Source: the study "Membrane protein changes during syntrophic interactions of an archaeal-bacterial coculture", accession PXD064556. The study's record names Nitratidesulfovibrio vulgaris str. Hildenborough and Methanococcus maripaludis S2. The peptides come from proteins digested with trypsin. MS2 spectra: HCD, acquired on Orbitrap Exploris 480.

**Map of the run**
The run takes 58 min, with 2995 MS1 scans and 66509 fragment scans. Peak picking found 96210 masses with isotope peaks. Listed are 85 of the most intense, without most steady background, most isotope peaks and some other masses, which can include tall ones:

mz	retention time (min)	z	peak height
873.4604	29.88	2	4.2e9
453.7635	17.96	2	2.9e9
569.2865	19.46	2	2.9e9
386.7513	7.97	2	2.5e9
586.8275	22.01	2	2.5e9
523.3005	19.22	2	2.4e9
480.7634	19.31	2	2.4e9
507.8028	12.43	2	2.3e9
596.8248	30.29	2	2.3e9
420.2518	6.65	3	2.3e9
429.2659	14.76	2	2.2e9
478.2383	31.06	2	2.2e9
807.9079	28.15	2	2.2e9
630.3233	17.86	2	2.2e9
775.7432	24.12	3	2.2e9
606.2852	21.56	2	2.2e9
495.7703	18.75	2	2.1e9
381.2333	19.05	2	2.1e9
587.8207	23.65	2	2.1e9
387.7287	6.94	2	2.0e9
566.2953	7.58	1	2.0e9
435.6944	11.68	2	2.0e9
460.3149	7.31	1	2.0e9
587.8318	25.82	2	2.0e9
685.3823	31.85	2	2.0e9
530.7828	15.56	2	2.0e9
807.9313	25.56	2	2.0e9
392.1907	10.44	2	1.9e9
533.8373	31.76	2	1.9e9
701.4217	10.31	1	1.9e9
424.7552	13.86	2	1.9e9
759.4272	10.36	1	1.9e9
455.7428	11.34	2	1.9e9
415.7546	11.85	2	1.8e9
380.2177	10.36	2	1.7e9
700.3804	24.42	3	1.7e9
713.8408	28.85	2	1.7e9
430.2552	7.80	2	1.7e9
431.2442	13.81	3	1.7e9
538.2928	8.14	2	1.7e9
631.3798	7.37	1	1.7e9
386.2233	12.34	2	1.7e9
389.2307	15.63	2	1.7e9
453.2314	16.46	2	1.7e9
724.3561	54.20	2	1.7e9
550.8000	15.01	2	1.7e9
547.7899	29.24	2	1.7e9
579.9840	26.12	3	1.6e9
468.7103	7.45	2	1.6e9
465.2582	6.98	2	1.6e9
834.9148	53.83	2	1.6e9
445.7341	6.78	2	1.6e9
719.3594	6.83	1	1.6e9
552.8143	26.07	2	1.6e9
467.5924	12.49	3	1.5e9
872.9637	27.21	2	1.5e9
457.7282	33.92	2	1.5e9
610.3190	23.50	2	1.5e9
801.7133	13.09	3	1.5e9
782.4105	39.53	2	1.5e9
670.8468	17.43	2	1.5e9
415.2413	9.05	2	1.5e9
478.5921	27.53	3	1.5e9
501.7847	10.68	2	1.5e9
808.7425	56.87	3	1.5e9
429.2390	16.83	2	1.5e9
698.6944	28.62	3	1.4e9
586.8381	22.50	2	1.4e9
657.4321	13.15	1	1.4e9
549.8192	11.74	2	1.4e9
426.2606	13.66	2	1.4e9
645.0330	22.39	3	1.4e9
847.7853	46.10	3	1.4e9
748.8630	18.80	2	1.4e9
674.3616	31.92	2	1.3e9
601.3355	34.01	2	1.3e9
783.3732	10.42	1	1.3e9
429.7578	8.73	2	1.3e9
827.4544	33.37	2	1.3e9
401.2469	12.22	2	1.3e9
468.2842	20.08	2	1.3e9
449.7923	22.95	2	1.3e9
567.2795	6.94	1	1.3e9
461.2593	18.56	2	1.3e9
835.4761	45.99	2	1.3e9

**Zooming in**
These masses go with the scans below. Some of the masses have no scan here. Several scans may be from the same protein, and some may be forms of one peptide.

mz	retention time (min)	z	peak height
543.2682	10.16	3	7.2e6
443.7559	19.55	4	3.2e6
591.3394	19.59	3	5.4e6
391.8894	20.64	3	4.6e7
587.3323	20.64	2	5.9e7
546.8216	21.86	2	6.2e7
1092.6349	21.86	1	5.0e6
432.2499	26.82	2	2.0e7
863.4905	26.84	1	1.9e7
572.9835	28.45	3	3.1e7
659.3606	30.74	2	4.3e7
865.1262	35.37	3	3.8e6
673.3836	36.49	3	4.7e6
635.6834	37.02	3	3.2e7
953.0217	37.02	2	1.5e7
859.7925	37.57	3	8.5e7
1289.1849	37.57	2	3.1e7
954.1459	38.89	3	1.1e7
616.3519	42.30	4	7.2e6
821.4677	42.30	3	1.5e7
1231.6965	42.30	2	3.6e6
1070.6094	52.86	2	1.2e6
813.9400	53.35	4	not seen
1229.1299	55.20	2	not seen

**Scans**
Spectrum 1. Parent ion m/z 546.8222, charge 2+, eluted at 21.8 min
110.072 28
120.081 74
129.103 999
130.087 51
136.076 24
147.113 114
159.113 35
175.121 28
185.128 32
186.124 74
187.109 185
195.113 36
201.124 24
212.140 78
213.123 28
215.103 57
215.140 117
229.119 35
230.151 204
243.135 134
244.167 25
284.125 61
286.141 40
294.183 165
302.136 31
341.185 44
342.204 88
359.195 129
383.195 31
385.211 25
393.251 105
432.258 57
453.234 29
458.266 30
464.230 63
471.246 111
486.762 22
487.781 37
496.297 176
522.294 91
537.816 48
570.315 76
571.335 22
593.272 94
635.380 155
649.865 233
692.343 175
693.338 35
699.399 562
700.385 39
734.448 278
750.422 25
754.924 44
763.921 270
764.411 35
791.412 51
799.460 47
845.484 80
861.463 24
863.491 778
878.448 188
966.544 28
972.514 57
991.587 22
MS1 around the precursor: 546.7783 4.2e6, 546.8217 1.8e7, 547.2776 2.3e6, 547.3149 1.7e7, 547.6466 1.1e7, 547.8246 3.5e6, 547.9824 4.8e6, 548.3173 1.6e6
Explained peaks: 147.113 is y1, 294.183 is y2, 393.251 is y3, 522.294 is y4, 635.380 is y5, 734.448 is y6, 863.491 is y7, 991.587 is y8, 496.297 is y8^2, 230.151 is b2, 359.195 is b3, 458.266 is b4, 700.385 is b6, 799.460 is b7, 129.103 is y1-18, 130.087 is y1-17, 845.484 is y7-18, 487.781 is y8-17^2, 212.140 is b2-18, 213.123 is b2-17, 341.185 is b3-18, 537.816 is precursor-18^2, 342.204 is int(EVL), 471.246 is int(EVLE), 120.081 is immonium F
Rank 1: TKEVLEVFK 99%
Apparently also in the isolation window: DVSVVEGMTR/2 at m/z 546.78, with 175.121 is y1, 215.103 is b2, 302.136 is b3, 464.230 is y4, 593.272 is y5, 692.343 is y6, 791.412 is y7, 878.448 is y8

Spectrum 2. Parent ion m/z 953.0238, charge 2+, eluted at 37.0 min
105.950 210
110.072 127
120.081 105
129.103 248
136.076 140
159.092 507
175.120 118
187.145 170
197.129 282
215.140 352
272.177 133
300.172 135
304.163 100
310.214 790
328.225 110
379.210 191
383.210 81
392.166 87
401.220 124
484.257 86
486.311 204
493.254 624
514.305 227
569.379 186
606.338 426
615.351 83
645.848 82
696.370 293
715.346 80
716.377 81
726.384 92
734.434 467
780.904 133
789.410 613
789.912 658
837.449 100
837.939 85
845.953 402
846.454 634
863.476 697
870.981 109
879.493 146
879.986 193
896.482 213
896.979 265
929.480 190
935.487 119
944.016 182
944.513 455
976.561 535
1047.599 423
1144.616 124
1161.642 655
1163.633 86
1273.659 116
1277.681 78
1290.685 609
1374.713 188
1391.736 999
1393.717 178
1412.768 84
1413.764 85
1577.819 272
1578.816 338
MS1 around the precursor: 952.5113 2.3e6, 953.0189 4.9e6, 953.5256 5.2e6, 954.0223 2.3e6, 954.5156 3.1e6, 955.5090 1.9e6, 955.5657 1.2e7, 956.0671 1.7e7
Explained peaks: 379.210 is y3, 493.254 is y4, 606.338 is y5, 734.434 is y6, 863.476 is y7, 976.561 is y8, 1047.599 is y9, 1161.642 is y10, 1290.685 is y11, 645.848 is y11^2, 1391.736 is y12, 696.370 is y12^2, 1577.819 is y13, 789.410 is y13^2, 845.953 is y14^2, 896.482 is y15^2, 215.140 is b2, 328.225 is b3, 514.305 is b4, 615.351 is b5, 929.480 is b8, 846.454 is y7-17, 1144.616 is y10-17, 1273.659 is y11-17, 1374.713 is y12-17, 780.904 is y13-17^2, 197.129 is b2-18, 310.214 is b3-18, 726.384 is b6-18, 187.145 is a2, 486.311 is a4, 944.016 is precursor-18^2, 944.513 is precursor-17^2, 272.177 is int(LW-28), 300.172 is int(LW), 383.210 is int(TLW-18), 401.220 is int(TLW), 120.081 is immonium F, 159.092 is immonium W, 789.912 is y13^2+i, 896.979 is y15^2+i, 1578.816 is y13+i
Rank 1: LTLWTENAIEKINGRF 99%

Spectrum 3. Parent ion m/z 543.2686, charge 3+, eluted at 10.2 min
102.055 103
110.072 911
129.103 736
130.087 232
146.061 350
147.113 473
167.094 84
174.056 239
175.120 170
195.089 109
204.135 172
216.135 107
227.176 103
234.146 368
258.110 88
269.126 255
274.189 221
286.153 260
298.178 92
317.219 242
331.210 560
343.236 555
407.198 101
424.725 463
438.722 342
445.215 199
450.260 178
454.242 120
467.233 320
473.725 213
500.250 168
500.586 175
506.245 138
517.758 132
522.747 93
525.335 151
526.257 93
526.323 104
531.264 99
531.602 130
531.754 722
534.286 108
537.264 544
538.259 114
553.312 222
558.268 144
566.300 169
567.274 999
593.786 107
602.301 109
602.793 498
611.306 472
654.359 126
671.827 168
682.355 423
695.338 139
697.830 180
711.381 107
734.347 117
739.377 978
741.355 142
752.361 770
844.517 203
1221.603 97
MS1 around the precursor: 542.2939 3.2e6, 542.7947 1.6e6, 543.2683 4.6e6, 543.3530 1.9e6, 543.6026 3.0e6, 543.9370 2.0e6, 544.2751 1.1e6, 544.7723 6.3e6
Explained peaks: none
Rank 1: no reliable match

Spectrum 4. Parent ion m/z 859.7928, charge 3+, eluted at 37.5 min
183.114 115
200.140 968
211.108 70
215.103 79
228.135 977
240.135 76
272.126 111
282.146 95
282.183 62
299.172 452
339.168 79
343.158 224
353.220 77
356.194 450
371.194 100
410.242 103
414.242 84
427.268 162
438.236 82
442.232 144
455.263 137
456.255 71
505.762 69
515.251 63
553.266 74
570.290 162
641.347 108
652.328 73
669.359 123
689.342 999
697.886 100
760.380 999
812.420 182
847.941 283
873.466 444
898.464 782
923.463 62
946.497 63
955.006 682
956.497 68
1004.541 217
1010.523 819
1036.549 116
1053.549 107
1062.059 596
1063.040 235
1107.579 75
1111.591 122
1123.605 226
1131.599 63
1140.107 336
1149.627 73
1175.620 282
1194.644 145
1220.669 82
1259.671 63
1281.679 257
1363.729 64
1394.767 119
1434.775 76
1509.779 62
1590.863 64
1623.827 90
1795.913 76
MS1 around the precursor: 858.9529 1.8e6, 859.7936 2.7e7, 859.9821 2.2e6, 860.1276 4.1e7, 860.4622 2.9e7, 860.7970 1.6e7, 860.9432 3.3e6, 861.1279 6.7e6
Explained peaks: 689.342 is y7, 760.380 is y8, 873.466 is y9, 1010.523 is y10, 505.762 is y10^2, 1123.605 is y11, 1194.644 is y12, 1281.679 is y13, 641.347 is y13^2, 1394.767 is y14, 697.886 is y14^2, 1509.779 is y15, 1623.827 is y16, 812.420 is y16^2, 847.941 is y17^2, 1795.913 is y18, 898.464 is y18^2, 955.006 is y19^2, 1004.541 is y20^2, 1062.059 is y21^2, 1111.591 is y22^2, 1140.107 is y23^2, 1175.620 is y24^2, 228.135 is b2, 299.172 is b3, 356.194 is b4, 455.263 is b5, 570.290 is b6, 669.359 is b7, 946.497 is y19-17^2, 1053.549 is y21-17^2, 211.108 is b2-17, 282.146 is b3-17, 339.168 is b4-17, 438.236 is b5-17, 553.266 is b6-17, 652.328 is b7-17, 200.140 is a2, 427.268 is a5, 215.103 is int(VD), 272.126 is int(GVD), 282.183 is int(IAP), 371.194 is int(GVDV)
Rank 1: NLAGVDVITANDLSAIHIAPGTMAGR 99%

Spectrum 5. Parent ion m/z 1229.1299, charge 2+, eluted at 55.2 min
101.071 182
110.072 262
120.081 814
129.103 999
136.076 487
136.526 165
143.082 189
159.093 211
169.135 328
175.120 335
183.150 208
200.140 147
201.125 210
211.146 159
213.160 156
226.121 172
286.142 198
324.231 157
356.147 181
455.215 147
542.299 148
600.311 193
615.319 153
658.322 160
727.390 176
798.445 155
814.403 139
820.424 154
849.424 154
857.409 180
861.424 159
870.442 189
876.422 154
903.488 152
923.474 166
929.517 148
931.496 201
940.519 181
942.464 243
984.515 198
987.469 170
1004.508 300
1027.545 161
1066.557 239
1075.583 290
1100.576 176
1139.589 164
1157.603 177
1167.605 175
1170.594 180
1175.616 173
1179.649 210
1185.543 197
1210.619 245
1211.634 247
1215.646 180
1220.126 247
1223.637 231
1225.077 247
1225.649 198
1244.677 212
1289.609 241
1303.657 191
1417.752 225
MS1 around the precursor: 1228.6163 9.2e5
Explained peaks: none
Rank 1: unidentified

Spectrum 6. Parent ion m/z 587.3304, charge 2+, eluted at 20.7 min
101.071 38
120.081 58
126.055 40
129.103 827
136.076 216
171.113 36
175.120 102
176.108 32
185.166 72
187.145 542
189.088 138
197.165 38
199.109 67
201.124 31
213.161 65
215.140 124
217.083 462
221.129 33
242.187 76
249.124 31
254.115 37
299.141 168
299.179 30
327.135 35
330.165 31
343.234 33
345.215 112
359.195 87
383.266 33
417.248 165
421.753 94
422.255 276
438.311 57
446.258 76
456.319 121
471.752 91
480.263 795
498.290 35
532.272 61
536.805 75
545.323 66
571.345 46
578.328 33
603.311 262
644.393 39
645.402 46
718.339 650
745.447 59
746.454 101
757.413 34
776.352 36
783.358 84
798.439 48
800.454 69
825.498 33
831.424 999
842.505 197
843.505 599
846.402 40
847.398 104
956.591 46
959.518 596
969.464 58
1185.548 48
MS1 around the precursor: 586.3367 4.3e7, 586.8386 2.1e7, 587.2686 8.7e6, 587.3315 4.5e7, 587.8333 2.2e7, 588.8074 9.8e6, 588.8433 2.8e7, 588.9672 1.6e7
Explained peaks: 175.120 is y1, 417.248 is y3, 532.272 is y4, 603.311 is y5, 718.339 is y6, 831.424 is y7, 959.518 is y8, 480.263 is y8^2, 536.805 is y9^2, 215.140 is b2, 343.234 is b3, 456.319 is b4, 571.345 is b5, 757.413 is b7, 471.752 is y8-17^2, 438.311 is b4-18, 187.145 is a2, 578.328 is precursor-18^2, 242.187 is int(LK)
Rank 1: TLKLDADLER 99%
Apparently also in the isolation window: SEIPTVVTPTK/2 at m/z 586.34, with 217.083 is b2, 330.165 is b3, 345.215 is y3, 745.447 is y7, 842.505 is y8

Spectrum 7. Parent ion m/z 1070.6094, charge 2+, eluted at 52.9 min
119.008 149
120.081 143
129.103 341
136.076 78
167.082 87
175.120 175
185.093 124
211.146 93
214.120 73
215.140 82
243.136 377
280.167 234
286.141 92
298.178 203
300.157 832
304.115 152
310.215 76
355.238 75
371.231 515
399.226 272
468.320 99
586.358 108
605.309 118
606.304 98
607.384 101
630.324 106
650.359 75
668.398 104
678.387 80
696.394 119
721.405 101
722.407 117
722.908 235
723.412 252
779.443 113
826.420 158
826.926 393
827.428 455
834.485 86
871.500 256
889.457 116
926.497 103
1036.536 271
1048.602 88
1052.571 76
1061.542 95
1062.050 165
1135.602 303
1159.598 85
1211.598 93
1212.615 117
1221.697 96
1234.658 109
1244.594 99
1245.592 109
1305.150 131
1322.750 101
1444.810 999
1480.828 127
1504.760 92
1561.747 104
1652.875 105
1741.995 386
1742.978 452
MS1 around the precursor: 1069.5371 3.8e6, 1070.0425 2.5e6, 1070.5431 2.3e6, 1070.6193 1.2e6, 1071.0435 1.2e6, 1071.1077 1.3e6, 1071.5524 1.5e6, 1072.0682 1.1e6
Explained peaks: 722.407 is y6, 1036.536 is y9, 1135.602 is y10, 1234.658 is y11, 1444.810 is y13, 722.908 is y13^2, 779.443 is y14^2, 1741.995 is y16, 871.500 is y16^2, 243.136 is b2, 300.157 is b3, 399.226 is b4, 696.394 is b7, 129.103 is y1-18, 678.387 is b7-18, 215.140 is a2, 371.231 is a4, 668.398 is a7, 280.167 is int(PSL-18), 286.141 is int(EGV), 298.178 is int(PSL), 310.215 is int(PLV), 607.384 is int(PSLPLV), 120.081 is immonium F, 723.412 is y13^2+i
Rank 1: IEGVPSLPLVVNAEFESLVK 90%

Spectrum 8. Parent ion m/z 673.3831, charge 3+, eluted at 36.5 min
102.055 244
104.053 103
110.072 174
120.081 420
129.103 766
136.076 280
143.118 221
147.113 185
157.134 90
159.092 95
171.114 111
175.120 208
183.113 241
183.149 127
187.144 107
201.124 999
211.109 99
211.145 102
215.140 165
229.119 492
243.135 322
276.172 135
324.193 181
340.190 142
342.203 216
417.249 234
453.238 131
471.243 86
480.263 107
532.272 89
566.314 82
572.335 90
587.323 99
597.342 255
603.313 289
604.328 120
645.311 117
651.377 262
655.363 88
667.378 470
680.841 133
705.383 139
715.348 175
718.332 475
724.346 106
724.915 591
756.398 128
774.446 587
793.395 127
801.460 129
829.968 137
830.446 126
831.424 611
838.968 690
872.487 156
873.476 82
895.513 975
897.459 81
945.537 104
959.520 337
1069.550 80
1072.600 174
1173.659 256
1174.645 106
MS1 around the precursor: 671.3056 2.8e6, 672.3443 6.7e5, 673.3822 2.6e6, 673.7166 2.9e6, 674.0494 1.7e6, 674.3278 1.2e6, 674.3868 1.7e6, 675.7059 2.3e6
Against scan 6, this peptide measures about 844.48 Da heavier. Shared peaks include scan 6's y1, y3, y4, y5, y6, y7, y8 and y8^2.
Explained peaks: 175.120 is y1, 417.249 is y3, 532.272 is y4, 603.313 is y5, 718.332 is y6, 831.424 is y7, 959.520 is y8, 480.263 is y8^2, 1072.600 is y9, 1173.659 is y10, 587.323 is y10^2, 651.377 is y11^2, 724.915 is y12^2, 774.446 is y13^2, 838.968 is y14^2, 895.513 is y15^2, 597.342 is y15^3, 229.119 is b2, 342.203 is b3, 471.243 is b4, 829.968 is y14-18^2, 830.446 is y14-17^2, 211.109 is b2-18, 324.193 is b3-18, 453.238 is b4-18, 102.055 is a1, 201.124 is a2, 667.378 is precursor-18^3, 187.144 is int(TL-28), 215.140 is int(TL), 243.135 is int(LE), 276.172 is int(FK), 120.081 is immonium F
Rank 1: EVLEVFKTLKLDADLER 99%

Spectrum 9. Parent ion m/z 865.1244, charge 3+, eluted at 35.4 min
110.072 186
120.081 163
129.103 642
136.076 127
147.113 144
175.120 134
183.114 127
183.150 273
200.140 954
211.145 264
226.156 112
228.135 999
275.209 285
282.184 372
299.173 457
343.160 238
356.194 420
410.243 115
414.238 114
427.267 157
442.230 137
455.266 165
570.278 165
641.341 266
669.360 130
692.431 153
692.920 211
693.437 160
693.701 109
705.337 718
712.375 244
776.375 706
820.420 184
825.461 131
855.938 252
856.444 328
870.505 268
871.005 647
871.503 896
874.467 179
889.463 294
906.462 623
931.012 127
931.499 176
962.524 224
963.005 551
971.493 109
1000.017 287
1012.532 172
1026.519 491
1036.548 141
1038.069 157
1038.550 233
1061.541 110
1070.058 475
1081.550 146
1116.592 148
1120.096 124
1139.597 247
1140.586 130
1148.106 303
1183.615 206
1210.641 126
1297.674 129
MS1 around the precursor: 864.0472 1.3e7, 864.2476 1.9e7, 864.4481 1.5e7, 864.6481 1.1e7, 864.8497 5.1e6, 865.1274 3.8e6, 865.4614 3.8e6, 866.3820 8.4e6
Against scan 4, the neutral mass is about 15.99 Da heavier. The peaks in common include scan 4's b2, b3, b4, b5 and b7. Moved by the same mass: that scan's y7 to 705.337, y8 to 776.375, y9 to 889.463, y10 to 1026.519, y11 to 1139.597.
Explained peaks: 175.120 is y1, 705.337 is y7, 776.375 is y8, 889.463 is y9, 1026.519 is y10, 1139.597 is y11, 1210.641 is y12, 1297.674 is y13, 820.420 is y16^2, 855.938 is y17^2, 906.462 is y18^2, 963.005 is y19^2, 1012.532 is y20^2, 1070.058 is y21^2, 1148.106 is y23^2, 228.135 is b2, 299.173 is b3, 356.194 is b4, 455.266 is b5, 669.360 is b7, 641.341 is y7-64, 712.375 is y8-64, 825.461 is y9-64, 962.524 is y10-64, 874.467 is y18-64^2, 1061.541 is y21-17^2, 200.140 is a2, 427.267 is a5, 282.184 is int(IAP), 343.160 is int(NDL), 110.072 is immonium H, 856.444 is y17^2+i
Rank 1: NLAGVDVITANDLSAIHIAPGTM(+15.99)AGR 99%

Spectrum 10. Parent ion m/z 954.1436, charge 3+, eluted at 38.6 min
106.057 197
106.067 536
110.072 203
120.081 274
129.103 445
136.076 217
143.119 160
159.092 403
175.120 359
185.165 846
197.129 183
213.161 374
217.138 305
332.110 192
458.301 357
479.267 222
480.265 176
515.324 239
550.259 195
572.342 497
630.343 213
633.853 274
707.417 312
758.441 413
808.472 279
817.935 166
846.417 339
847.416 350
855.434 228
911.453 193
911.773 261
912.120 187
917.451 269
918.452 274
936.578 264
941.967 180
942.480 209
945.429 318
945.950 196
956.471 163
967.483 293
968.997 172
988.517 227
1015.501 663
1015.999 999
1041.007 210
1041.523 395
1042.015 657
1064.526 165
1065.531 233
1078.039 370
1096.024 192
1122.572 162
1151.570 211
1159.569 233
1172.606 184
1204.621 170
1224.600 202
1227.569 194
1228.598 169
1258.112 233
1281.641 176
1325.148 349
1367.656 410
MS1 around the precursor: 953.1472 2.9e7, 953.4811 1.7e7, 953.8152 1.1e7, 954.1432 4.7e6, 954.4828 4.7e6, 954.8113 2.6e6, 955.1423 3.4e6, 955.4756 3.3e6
Explained peaks: none
Rank 1: no peptide assigned

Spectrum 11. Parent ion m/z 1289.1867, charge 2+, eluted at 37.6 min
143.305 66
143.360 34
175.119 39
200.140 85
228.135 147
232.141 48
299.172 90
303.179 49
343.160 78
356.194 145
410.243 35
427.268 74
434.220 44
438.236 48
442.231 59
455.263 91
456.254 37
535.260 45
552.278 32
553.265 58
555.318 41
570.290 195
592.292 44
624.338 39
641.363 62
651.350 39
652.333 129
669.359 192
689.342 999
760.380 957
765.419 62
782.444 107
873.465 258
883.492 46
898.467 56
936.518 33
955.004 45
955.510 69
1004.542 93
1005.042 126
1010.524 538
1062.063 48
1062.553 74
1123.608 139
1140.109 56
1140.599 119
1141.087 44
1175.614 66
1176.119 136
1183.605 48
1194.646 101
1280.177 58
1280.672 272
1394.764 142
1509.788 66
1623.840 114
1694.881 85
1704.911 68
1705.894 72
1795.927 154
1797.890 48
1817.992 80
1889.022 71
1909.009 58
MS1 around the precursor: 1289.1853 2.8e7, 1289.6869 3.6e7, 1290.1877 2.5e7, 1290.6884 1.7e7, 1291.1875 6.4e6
Same neutral mass as scan 4, at another charge and at about the same time. The peaks in common include that scan's y16, y18, y18^2, y19^2, y20^2, y21^2, y23^2 and y24^2.
Explained peaks: 175.119 is y1, 232.141 is y2, 303.179 is y3, 434.220 is y4, 592.292 is y6, 689.342 is y7, 760.380 is y8, 873.465 is y9, 1010.524 is y10, 1123.608 is y11, 1194.646 is y12, 1394.764 is y14, 1509.788 is y15, 1623.840 is y16, 1694.881 is y17, 1795.927 is y18, 898.467 is y18^2, 1909.009 is y19, 955.004 is y19^2, 1004.542 is y20^2, 1062.063 is y21^2, 1140.109 is y23^2, 1175.614 is y24^2, 228.135 is b2, 299.172 is b3, 356.194 is b4, 455.263 is b5, 570.290 is b6, 669.359 is b7, 782.444 is b8, 883.492 is b9, 1183.605 is b12, 1704.911 is b17, 1817.992 is b18, 1889.022 is b19, 438.236 is b5-17, 552.278 is b6-18, 553.265 is b6-17, 651.350 is b7-18, 652.333 is b7-17, 765.419 is b8-17, 936.518 is b10-18, 200.140 is a2, 427.268 is a5, 641.363 is a7, 1280.177 is precursor-18^2, 1280.672 is precursor-17^2, 343.160 is int(NDL), 955.510 is y19^2+i, 1005.042 is y20^2+i, 1176.119 is y24^2+i
Rank 1: NLAGVDVITANDLSAIHIAPGTMAGR 99%

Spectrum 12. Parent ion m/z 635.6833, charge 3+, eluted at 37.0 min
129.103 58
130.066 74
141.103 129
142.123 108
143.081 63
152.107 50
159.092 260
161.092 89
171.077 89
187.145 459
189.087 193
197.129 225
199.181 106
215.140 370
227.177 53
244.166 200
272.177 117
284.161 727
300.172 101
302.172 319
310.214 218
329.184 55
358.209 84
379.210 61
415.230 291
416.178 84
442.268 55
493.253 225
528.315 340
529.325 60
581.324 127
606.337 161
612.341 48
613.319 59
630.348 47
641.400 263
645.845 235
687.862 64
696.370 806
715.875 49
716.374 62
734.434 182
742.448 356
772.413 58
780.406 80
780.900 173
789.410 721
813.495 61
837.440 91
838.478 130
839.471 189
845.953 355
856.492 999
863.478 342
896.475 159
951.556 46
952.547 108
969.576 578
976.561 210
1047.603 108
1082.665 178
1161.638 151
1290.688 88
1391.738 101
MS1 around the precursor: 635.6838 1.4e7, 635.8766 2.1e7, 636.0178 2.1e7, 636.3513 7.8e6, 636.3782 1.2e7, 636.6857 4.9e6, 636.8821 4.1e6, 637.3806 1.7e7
The same neutral mass as scan 2, at another charge and at about the same time. The peaks in common include that scan's y10, y11, y11^2, y12, y12^2, y13^2, y14^2 and y15^2.
Explained peaks: 379.210 is y3, 493.253 is y4, 606.337 is y5, 734.434 is y6, 863.478 is y7, 976.561 is y8, 1047.603 is y9, 1161.638 is y10, 581.324 is y10^2, 1290.688 is y11, 645.845 is y11^2, 1391.738 is y12, 696.370 is y12^2, 789.410 is y13^2, 845.953 is y14^2, 896.475 is y15^2, 215.140 is b2, 687.862 is y12-17^2, 780.406 is y13-18^2, 780.900 is y13-17^2, 837.440 is y14-17^2, 197.129 is b2-18, 310.214 is b3-18, 187.145 is a2, 272.177 is int(LW-28), 300.172 is int(LW), 416.178 is int(TENA), 442.268 is int(AIEK), 159.092 is immonium W
Rank 1: LTLWTENAIEKINGRF 99%
Apparently also in the isolation window: STLLNTILGNPK/2 at m/z 635.88, with 189.087 is b2, 244.166 is y2, 302.172 is b3, 358.209 is y3, 415.230 is y4, 528.315 is y5, 630.348 is b6, 641.400 is y6, 742.448 is y7, 856.492 is y8, 969.576 is y9, 1082.665 is y10

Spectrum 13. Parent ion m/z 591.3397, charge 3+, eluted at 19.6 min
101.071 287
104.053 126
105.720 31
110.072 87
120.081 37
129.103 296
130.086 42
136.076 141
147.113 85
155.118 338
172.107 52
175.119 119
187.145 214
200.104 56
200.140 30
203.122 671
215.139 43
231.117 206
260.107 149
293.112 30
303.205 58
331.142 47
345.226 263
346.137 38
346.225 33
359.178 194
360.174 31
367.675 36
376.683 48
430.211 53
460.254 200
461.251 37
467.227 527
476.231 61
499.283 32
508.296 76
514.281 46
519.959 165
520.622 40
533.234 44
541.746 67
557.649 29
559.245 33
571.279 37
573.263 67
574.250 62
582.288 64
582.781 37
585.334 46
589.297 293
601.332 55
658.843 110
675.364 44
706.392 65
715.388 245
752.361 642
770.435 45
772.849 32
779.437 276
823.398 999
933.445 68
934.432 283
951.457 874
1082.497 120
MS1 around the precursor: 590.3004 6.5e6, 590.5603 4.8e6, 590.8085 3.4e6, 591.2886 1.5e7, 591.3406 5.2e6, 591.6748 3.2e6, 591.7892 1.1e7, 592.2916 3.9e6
Explained peaks: 147.113 is y1, 303.205 is y3, 508.296 is y9^2, 601.332 is y11^2, 658.843 is y12^2, 715.388 is y13^2, 779.437 is y14^2, 519.959 is y14^3, 215.139 is b2, 129.103 is y1-18, 130.086 is y1-17, 706.392 is y13-18^2, 770.435 is y14-18^2, 187.145 is a2, 585.334 is precursor-18^3
Rank 1: TLKLDADLERAKDGVK 90%

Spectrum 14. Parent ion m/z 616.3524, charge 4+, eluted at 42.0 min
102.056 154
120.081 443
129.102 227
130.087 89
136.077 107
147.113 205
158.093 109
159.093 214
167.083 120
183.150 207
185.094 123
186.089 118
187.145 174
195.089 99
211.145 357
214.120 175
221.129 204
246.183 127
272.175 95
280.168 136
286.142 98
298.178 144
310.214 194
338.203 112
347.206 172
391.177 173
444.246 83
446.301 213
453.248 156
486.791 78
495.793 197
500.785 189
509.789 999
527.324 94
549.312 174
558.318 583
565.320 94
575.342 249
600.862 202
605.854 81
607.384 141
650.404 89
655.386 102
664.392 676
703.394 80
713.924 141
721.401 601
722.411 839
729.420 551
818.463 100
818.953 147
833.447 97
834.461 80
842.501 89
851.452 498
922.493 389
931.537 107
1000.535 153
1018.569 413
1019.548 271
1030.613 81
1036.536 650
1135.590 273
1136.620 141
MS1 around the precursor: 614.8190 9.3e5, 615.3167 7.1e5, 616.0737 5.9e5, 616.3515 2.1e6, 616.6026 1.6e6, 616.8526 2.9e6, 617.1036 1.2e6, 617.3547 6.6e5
Relative to scan 7, the neutral mass is about 322.18 Da heavier. Recurring here: scan 7's y6, y9 and y10. Shifted by that mass: that scan's b2 to 565.320 (b5 here), b4 to 721.401 (b7 here), b7 to 1018.569 (b10 here).
Explained peaks: 147.113 is y1, 246.183 is y2, 446.301 is y4, 575.342 is y5, 722.411 is y6, 851.452 is y7, 922.493 is y8, 1036.536 is y9, 1135.590 is y10, 195.089 is b2, 565.320 is b5, 721.401 is b7, 818.463 is b8, 453.248 is b9^2, 1018.569 is b10, 509.789 is b10^2, 558.318 is b11^2, 664.392 is b13^2, 713.924 is b14^2, 129.102 is y1-18, 130.087 is y1-17, 833.447 is y7-18, 703.394 is b7-18, 444.246 is b9-18^2, 500.785 is b10-18^2, 549.312 is b11-18^2, 605.854 is b12-18^2, 655.386 is b13-18^2, 1000.535 is b19-17^2, 158.093 is int(NA-28), 167.083 is int(PS-18), 183.150 is int(LP-28), 185.094 is int(PS), 186.089 is int(NA), 211.145 is int(LP), 214.120 is int(VN), 280.168 is int(PSL-18), 286.142 is int(EGV), 298.178 is int(PSL), 310.214 is int(PLV), 607.384 is int(PSLPLV), 102.056 is immonium E, 120.081 is immonium F
Rank 1: GHKIEGVPSLPLVVNAEFESLVK 99%

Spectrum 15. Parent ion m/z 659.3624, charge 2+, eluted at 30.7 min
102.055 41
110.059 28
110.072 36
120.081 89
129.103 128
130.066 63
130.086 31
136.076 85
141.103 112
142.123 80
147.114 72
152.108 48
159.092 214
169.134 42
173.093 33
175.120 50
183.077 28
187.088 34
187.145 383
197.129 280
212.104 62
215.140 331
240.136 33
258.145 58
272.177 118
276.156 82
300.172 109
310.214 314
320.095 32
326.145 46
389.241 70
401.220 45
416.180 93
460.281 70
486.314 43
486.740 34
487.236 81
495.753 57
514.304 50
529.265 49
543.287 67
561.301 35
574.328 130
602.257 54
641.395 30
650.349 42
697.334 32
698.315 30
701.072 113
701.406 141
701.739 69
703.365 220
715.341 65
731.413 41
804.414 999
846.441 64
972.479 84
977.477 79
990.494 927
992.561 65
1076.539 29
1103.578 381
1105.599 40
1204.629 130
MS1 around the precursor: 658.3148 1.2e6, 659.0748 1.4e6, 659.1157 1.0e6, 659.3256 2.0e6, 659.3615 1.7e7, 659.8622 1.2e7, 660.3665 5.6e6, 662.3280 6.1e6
Compared with scan 12, the neutral mass is about 587.32 Da lighter. Shared peaks include that scan's b2. Moved by the same mass: that scan's y6 to 147.114 (y1 here), y7 to 276.156 (y2 here), y8 to 389.241 (y3 here), y9 to 460.281 (y4 here), y10 to 574.328 (y5 here).
Explained peaks: 147.114 is y1, 276.156 is y2, 389.241 is y3, 460.281 is y4, 574.328 is y5, 703.365 is y6, 804.414 is y7, 990.494 is y8, 495.753 is y8^2, 1103.578 is y9, 1204.629 is y10, 215.140 is b2, 514.304 is b4, 129.103 is y1-18, 130.086 is y1-17, 258.145 is y2-18, 972.479 is y8-18, 487.236 is y8-17^2, 543.287 is y9-18^2, 197.129 is b2-18, 310.214 is b3-18, 187.145 is a2, 486.314 is a4, 650.349 is precursor-18^2, 272.177 is int(LW-28), 300.172 is int(LW), 401.220 is int(TLW), 416.180 is int(TENA), 102.055 is immonium E, 159.092 is immonium W
Rank 1: LTLWTENAIEK 99%

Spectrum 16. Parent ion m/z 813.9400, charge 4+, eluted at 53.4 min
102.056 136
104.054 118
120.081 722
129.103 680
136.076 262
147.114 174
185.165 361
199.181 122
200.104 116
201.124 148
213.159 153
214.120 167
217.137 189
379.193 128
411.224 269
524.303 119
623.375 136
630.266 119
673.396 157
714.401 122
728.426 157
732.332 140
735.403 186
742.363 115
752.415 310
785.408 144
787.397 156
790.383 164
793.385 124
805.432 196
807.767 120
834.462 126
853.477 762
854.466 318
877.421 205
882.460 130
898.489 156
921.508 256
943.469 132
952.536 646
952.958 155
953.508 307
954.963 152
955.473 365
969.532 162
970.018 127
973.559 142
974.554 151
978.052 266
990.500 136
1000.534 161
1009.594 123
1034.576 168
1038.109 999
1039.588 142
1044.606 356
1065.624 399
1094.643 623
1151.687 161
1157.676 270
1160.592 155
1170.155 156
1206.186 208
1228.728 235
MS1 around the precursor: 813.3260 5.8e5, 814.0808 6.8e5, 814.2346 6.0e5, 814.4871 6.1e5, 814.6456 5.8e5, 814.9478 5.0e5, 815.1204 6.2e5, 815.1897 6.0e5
Explained peaks: none
Rank 1: not identified

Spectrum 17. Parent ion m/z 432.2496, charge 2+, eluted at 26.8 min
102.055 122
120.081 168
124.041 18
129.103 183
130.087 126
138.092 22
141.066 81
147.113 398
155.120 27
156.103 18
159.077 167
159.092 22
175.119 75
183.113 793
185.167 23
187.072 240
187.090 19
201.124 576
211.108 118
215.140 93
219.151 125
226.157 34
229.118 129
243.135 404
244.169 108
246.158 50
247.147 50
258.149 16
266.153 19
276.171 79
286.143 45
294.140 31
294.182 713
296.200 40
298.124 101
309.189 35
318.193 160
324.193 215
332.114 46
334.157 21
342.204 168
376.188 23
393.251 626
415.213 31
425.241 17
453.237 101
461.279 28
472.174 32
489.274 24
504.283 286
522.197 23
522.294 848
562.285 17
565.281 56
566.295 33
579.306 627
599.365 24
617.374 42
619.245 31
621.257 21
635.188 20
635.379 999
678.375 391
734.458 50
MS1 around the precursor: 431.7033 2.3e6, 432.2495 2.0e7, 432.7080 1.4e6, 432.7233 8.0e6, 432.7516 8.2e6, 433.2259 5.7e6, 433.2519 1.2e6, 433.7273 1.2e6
Compared with scan 1, this peptide measures about 229.15 Da lighter. Shared peaks include scan 1's y1, y2, y3, y4 and y5. Moved by the same mass: scan 1's b4 to 229.118 (b2 here).
Explained peaks: 147.113 is y1, 294.182 is y2, 393.251 is y3, 522.294 is y4, 635.379 is y5, 318.193 is y5^2, 229.118 is b2, 342.204 is b3, 129.103 is y1-18, 130.087 is y1-17, 276.171 is y2-18, 504.283 is y4-18, 617.374 is y5-18, 309.189 is y5-18^2, 211.108 is b2-18, 324.193 is b3-18, 453.237 is b4-18, 102.055 is a1, 201.124 is a2, 215.140 is int(LE-28), 219.151 is int(VF-28), 243.135 is int(LE), 247.147 is int(VF), 376.188 is int(EVF), 489.274 is int(LEVF), 120.081 is immonium F
Rank 1: EVLEVFK 99%

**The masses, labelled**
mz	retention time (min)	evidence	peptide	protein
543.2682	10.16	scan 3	unlabelled	-
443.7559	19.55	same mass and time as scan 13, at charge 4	TLKLDADLERAKDGVK	rpl4
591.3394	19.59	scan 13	TLKLDADLERAKDGVK	rpl4
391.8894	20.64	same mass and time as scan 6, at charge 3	TLKLDADLER	rpl4
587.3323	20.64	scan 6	TLKLDADLER	rpl4
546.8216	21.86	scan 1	TKEVLEVFK	rpl4
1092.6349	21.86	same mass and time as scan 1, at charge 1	TKEVLEVFK	rpl4
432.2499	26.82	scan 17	EVLEVFK	rpl4
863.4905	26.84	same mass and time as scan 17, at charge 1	EVLEVFK	rpl4
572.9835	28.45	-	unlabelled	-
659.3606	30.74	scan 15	LTLWTENAIEK	rpl4
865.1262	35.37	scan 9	NLAGVDVITANDLSAIHIAPGTM(+15.99)AGR	rpl4
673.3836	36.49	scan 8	EVLEVFKTLKLDADLER	rpl4
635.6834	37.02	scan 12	LTLWTENAIEKINGRF	rpl4
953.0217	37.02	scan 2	LTLWTENAIEKINGRF	rpl4
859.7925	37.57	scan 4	NLAGVDVITANDLSAIHIAPGTMAGR	rpl4
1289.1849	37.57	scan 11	NLAGVDVITANDLSAIHIAPGTMAGR	rpl4
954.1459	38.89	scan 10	unlabelled	-
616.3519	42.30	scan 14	GHKIEGVPSLPLVVNAEFESLVK	rpl4
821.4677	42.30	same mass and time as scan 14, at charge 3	GHKIEGVPSLPLVVNAEFESLVK	rpl4
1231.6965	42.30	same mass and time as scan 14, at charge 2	GHKIEGVPSLPLVVNAEFESLVK	rpl4
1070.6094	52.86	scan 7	IEGVPSLPLVVNAEFESLVK	rpl4
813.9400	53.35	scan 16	unlabelled	-
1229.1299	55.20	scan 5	unlabelled	-

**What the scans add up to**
- Scans 1, 2, 4, 6, 7, 8, 9, 11, 12, 13, 14, 15 and 17: 10 peptides of Large ribosomal subunit protein uL4 (rpl4, P60846, Methanococcus maripaludis). These scans cover residues 129-176 and 211-252 of its 252 residues.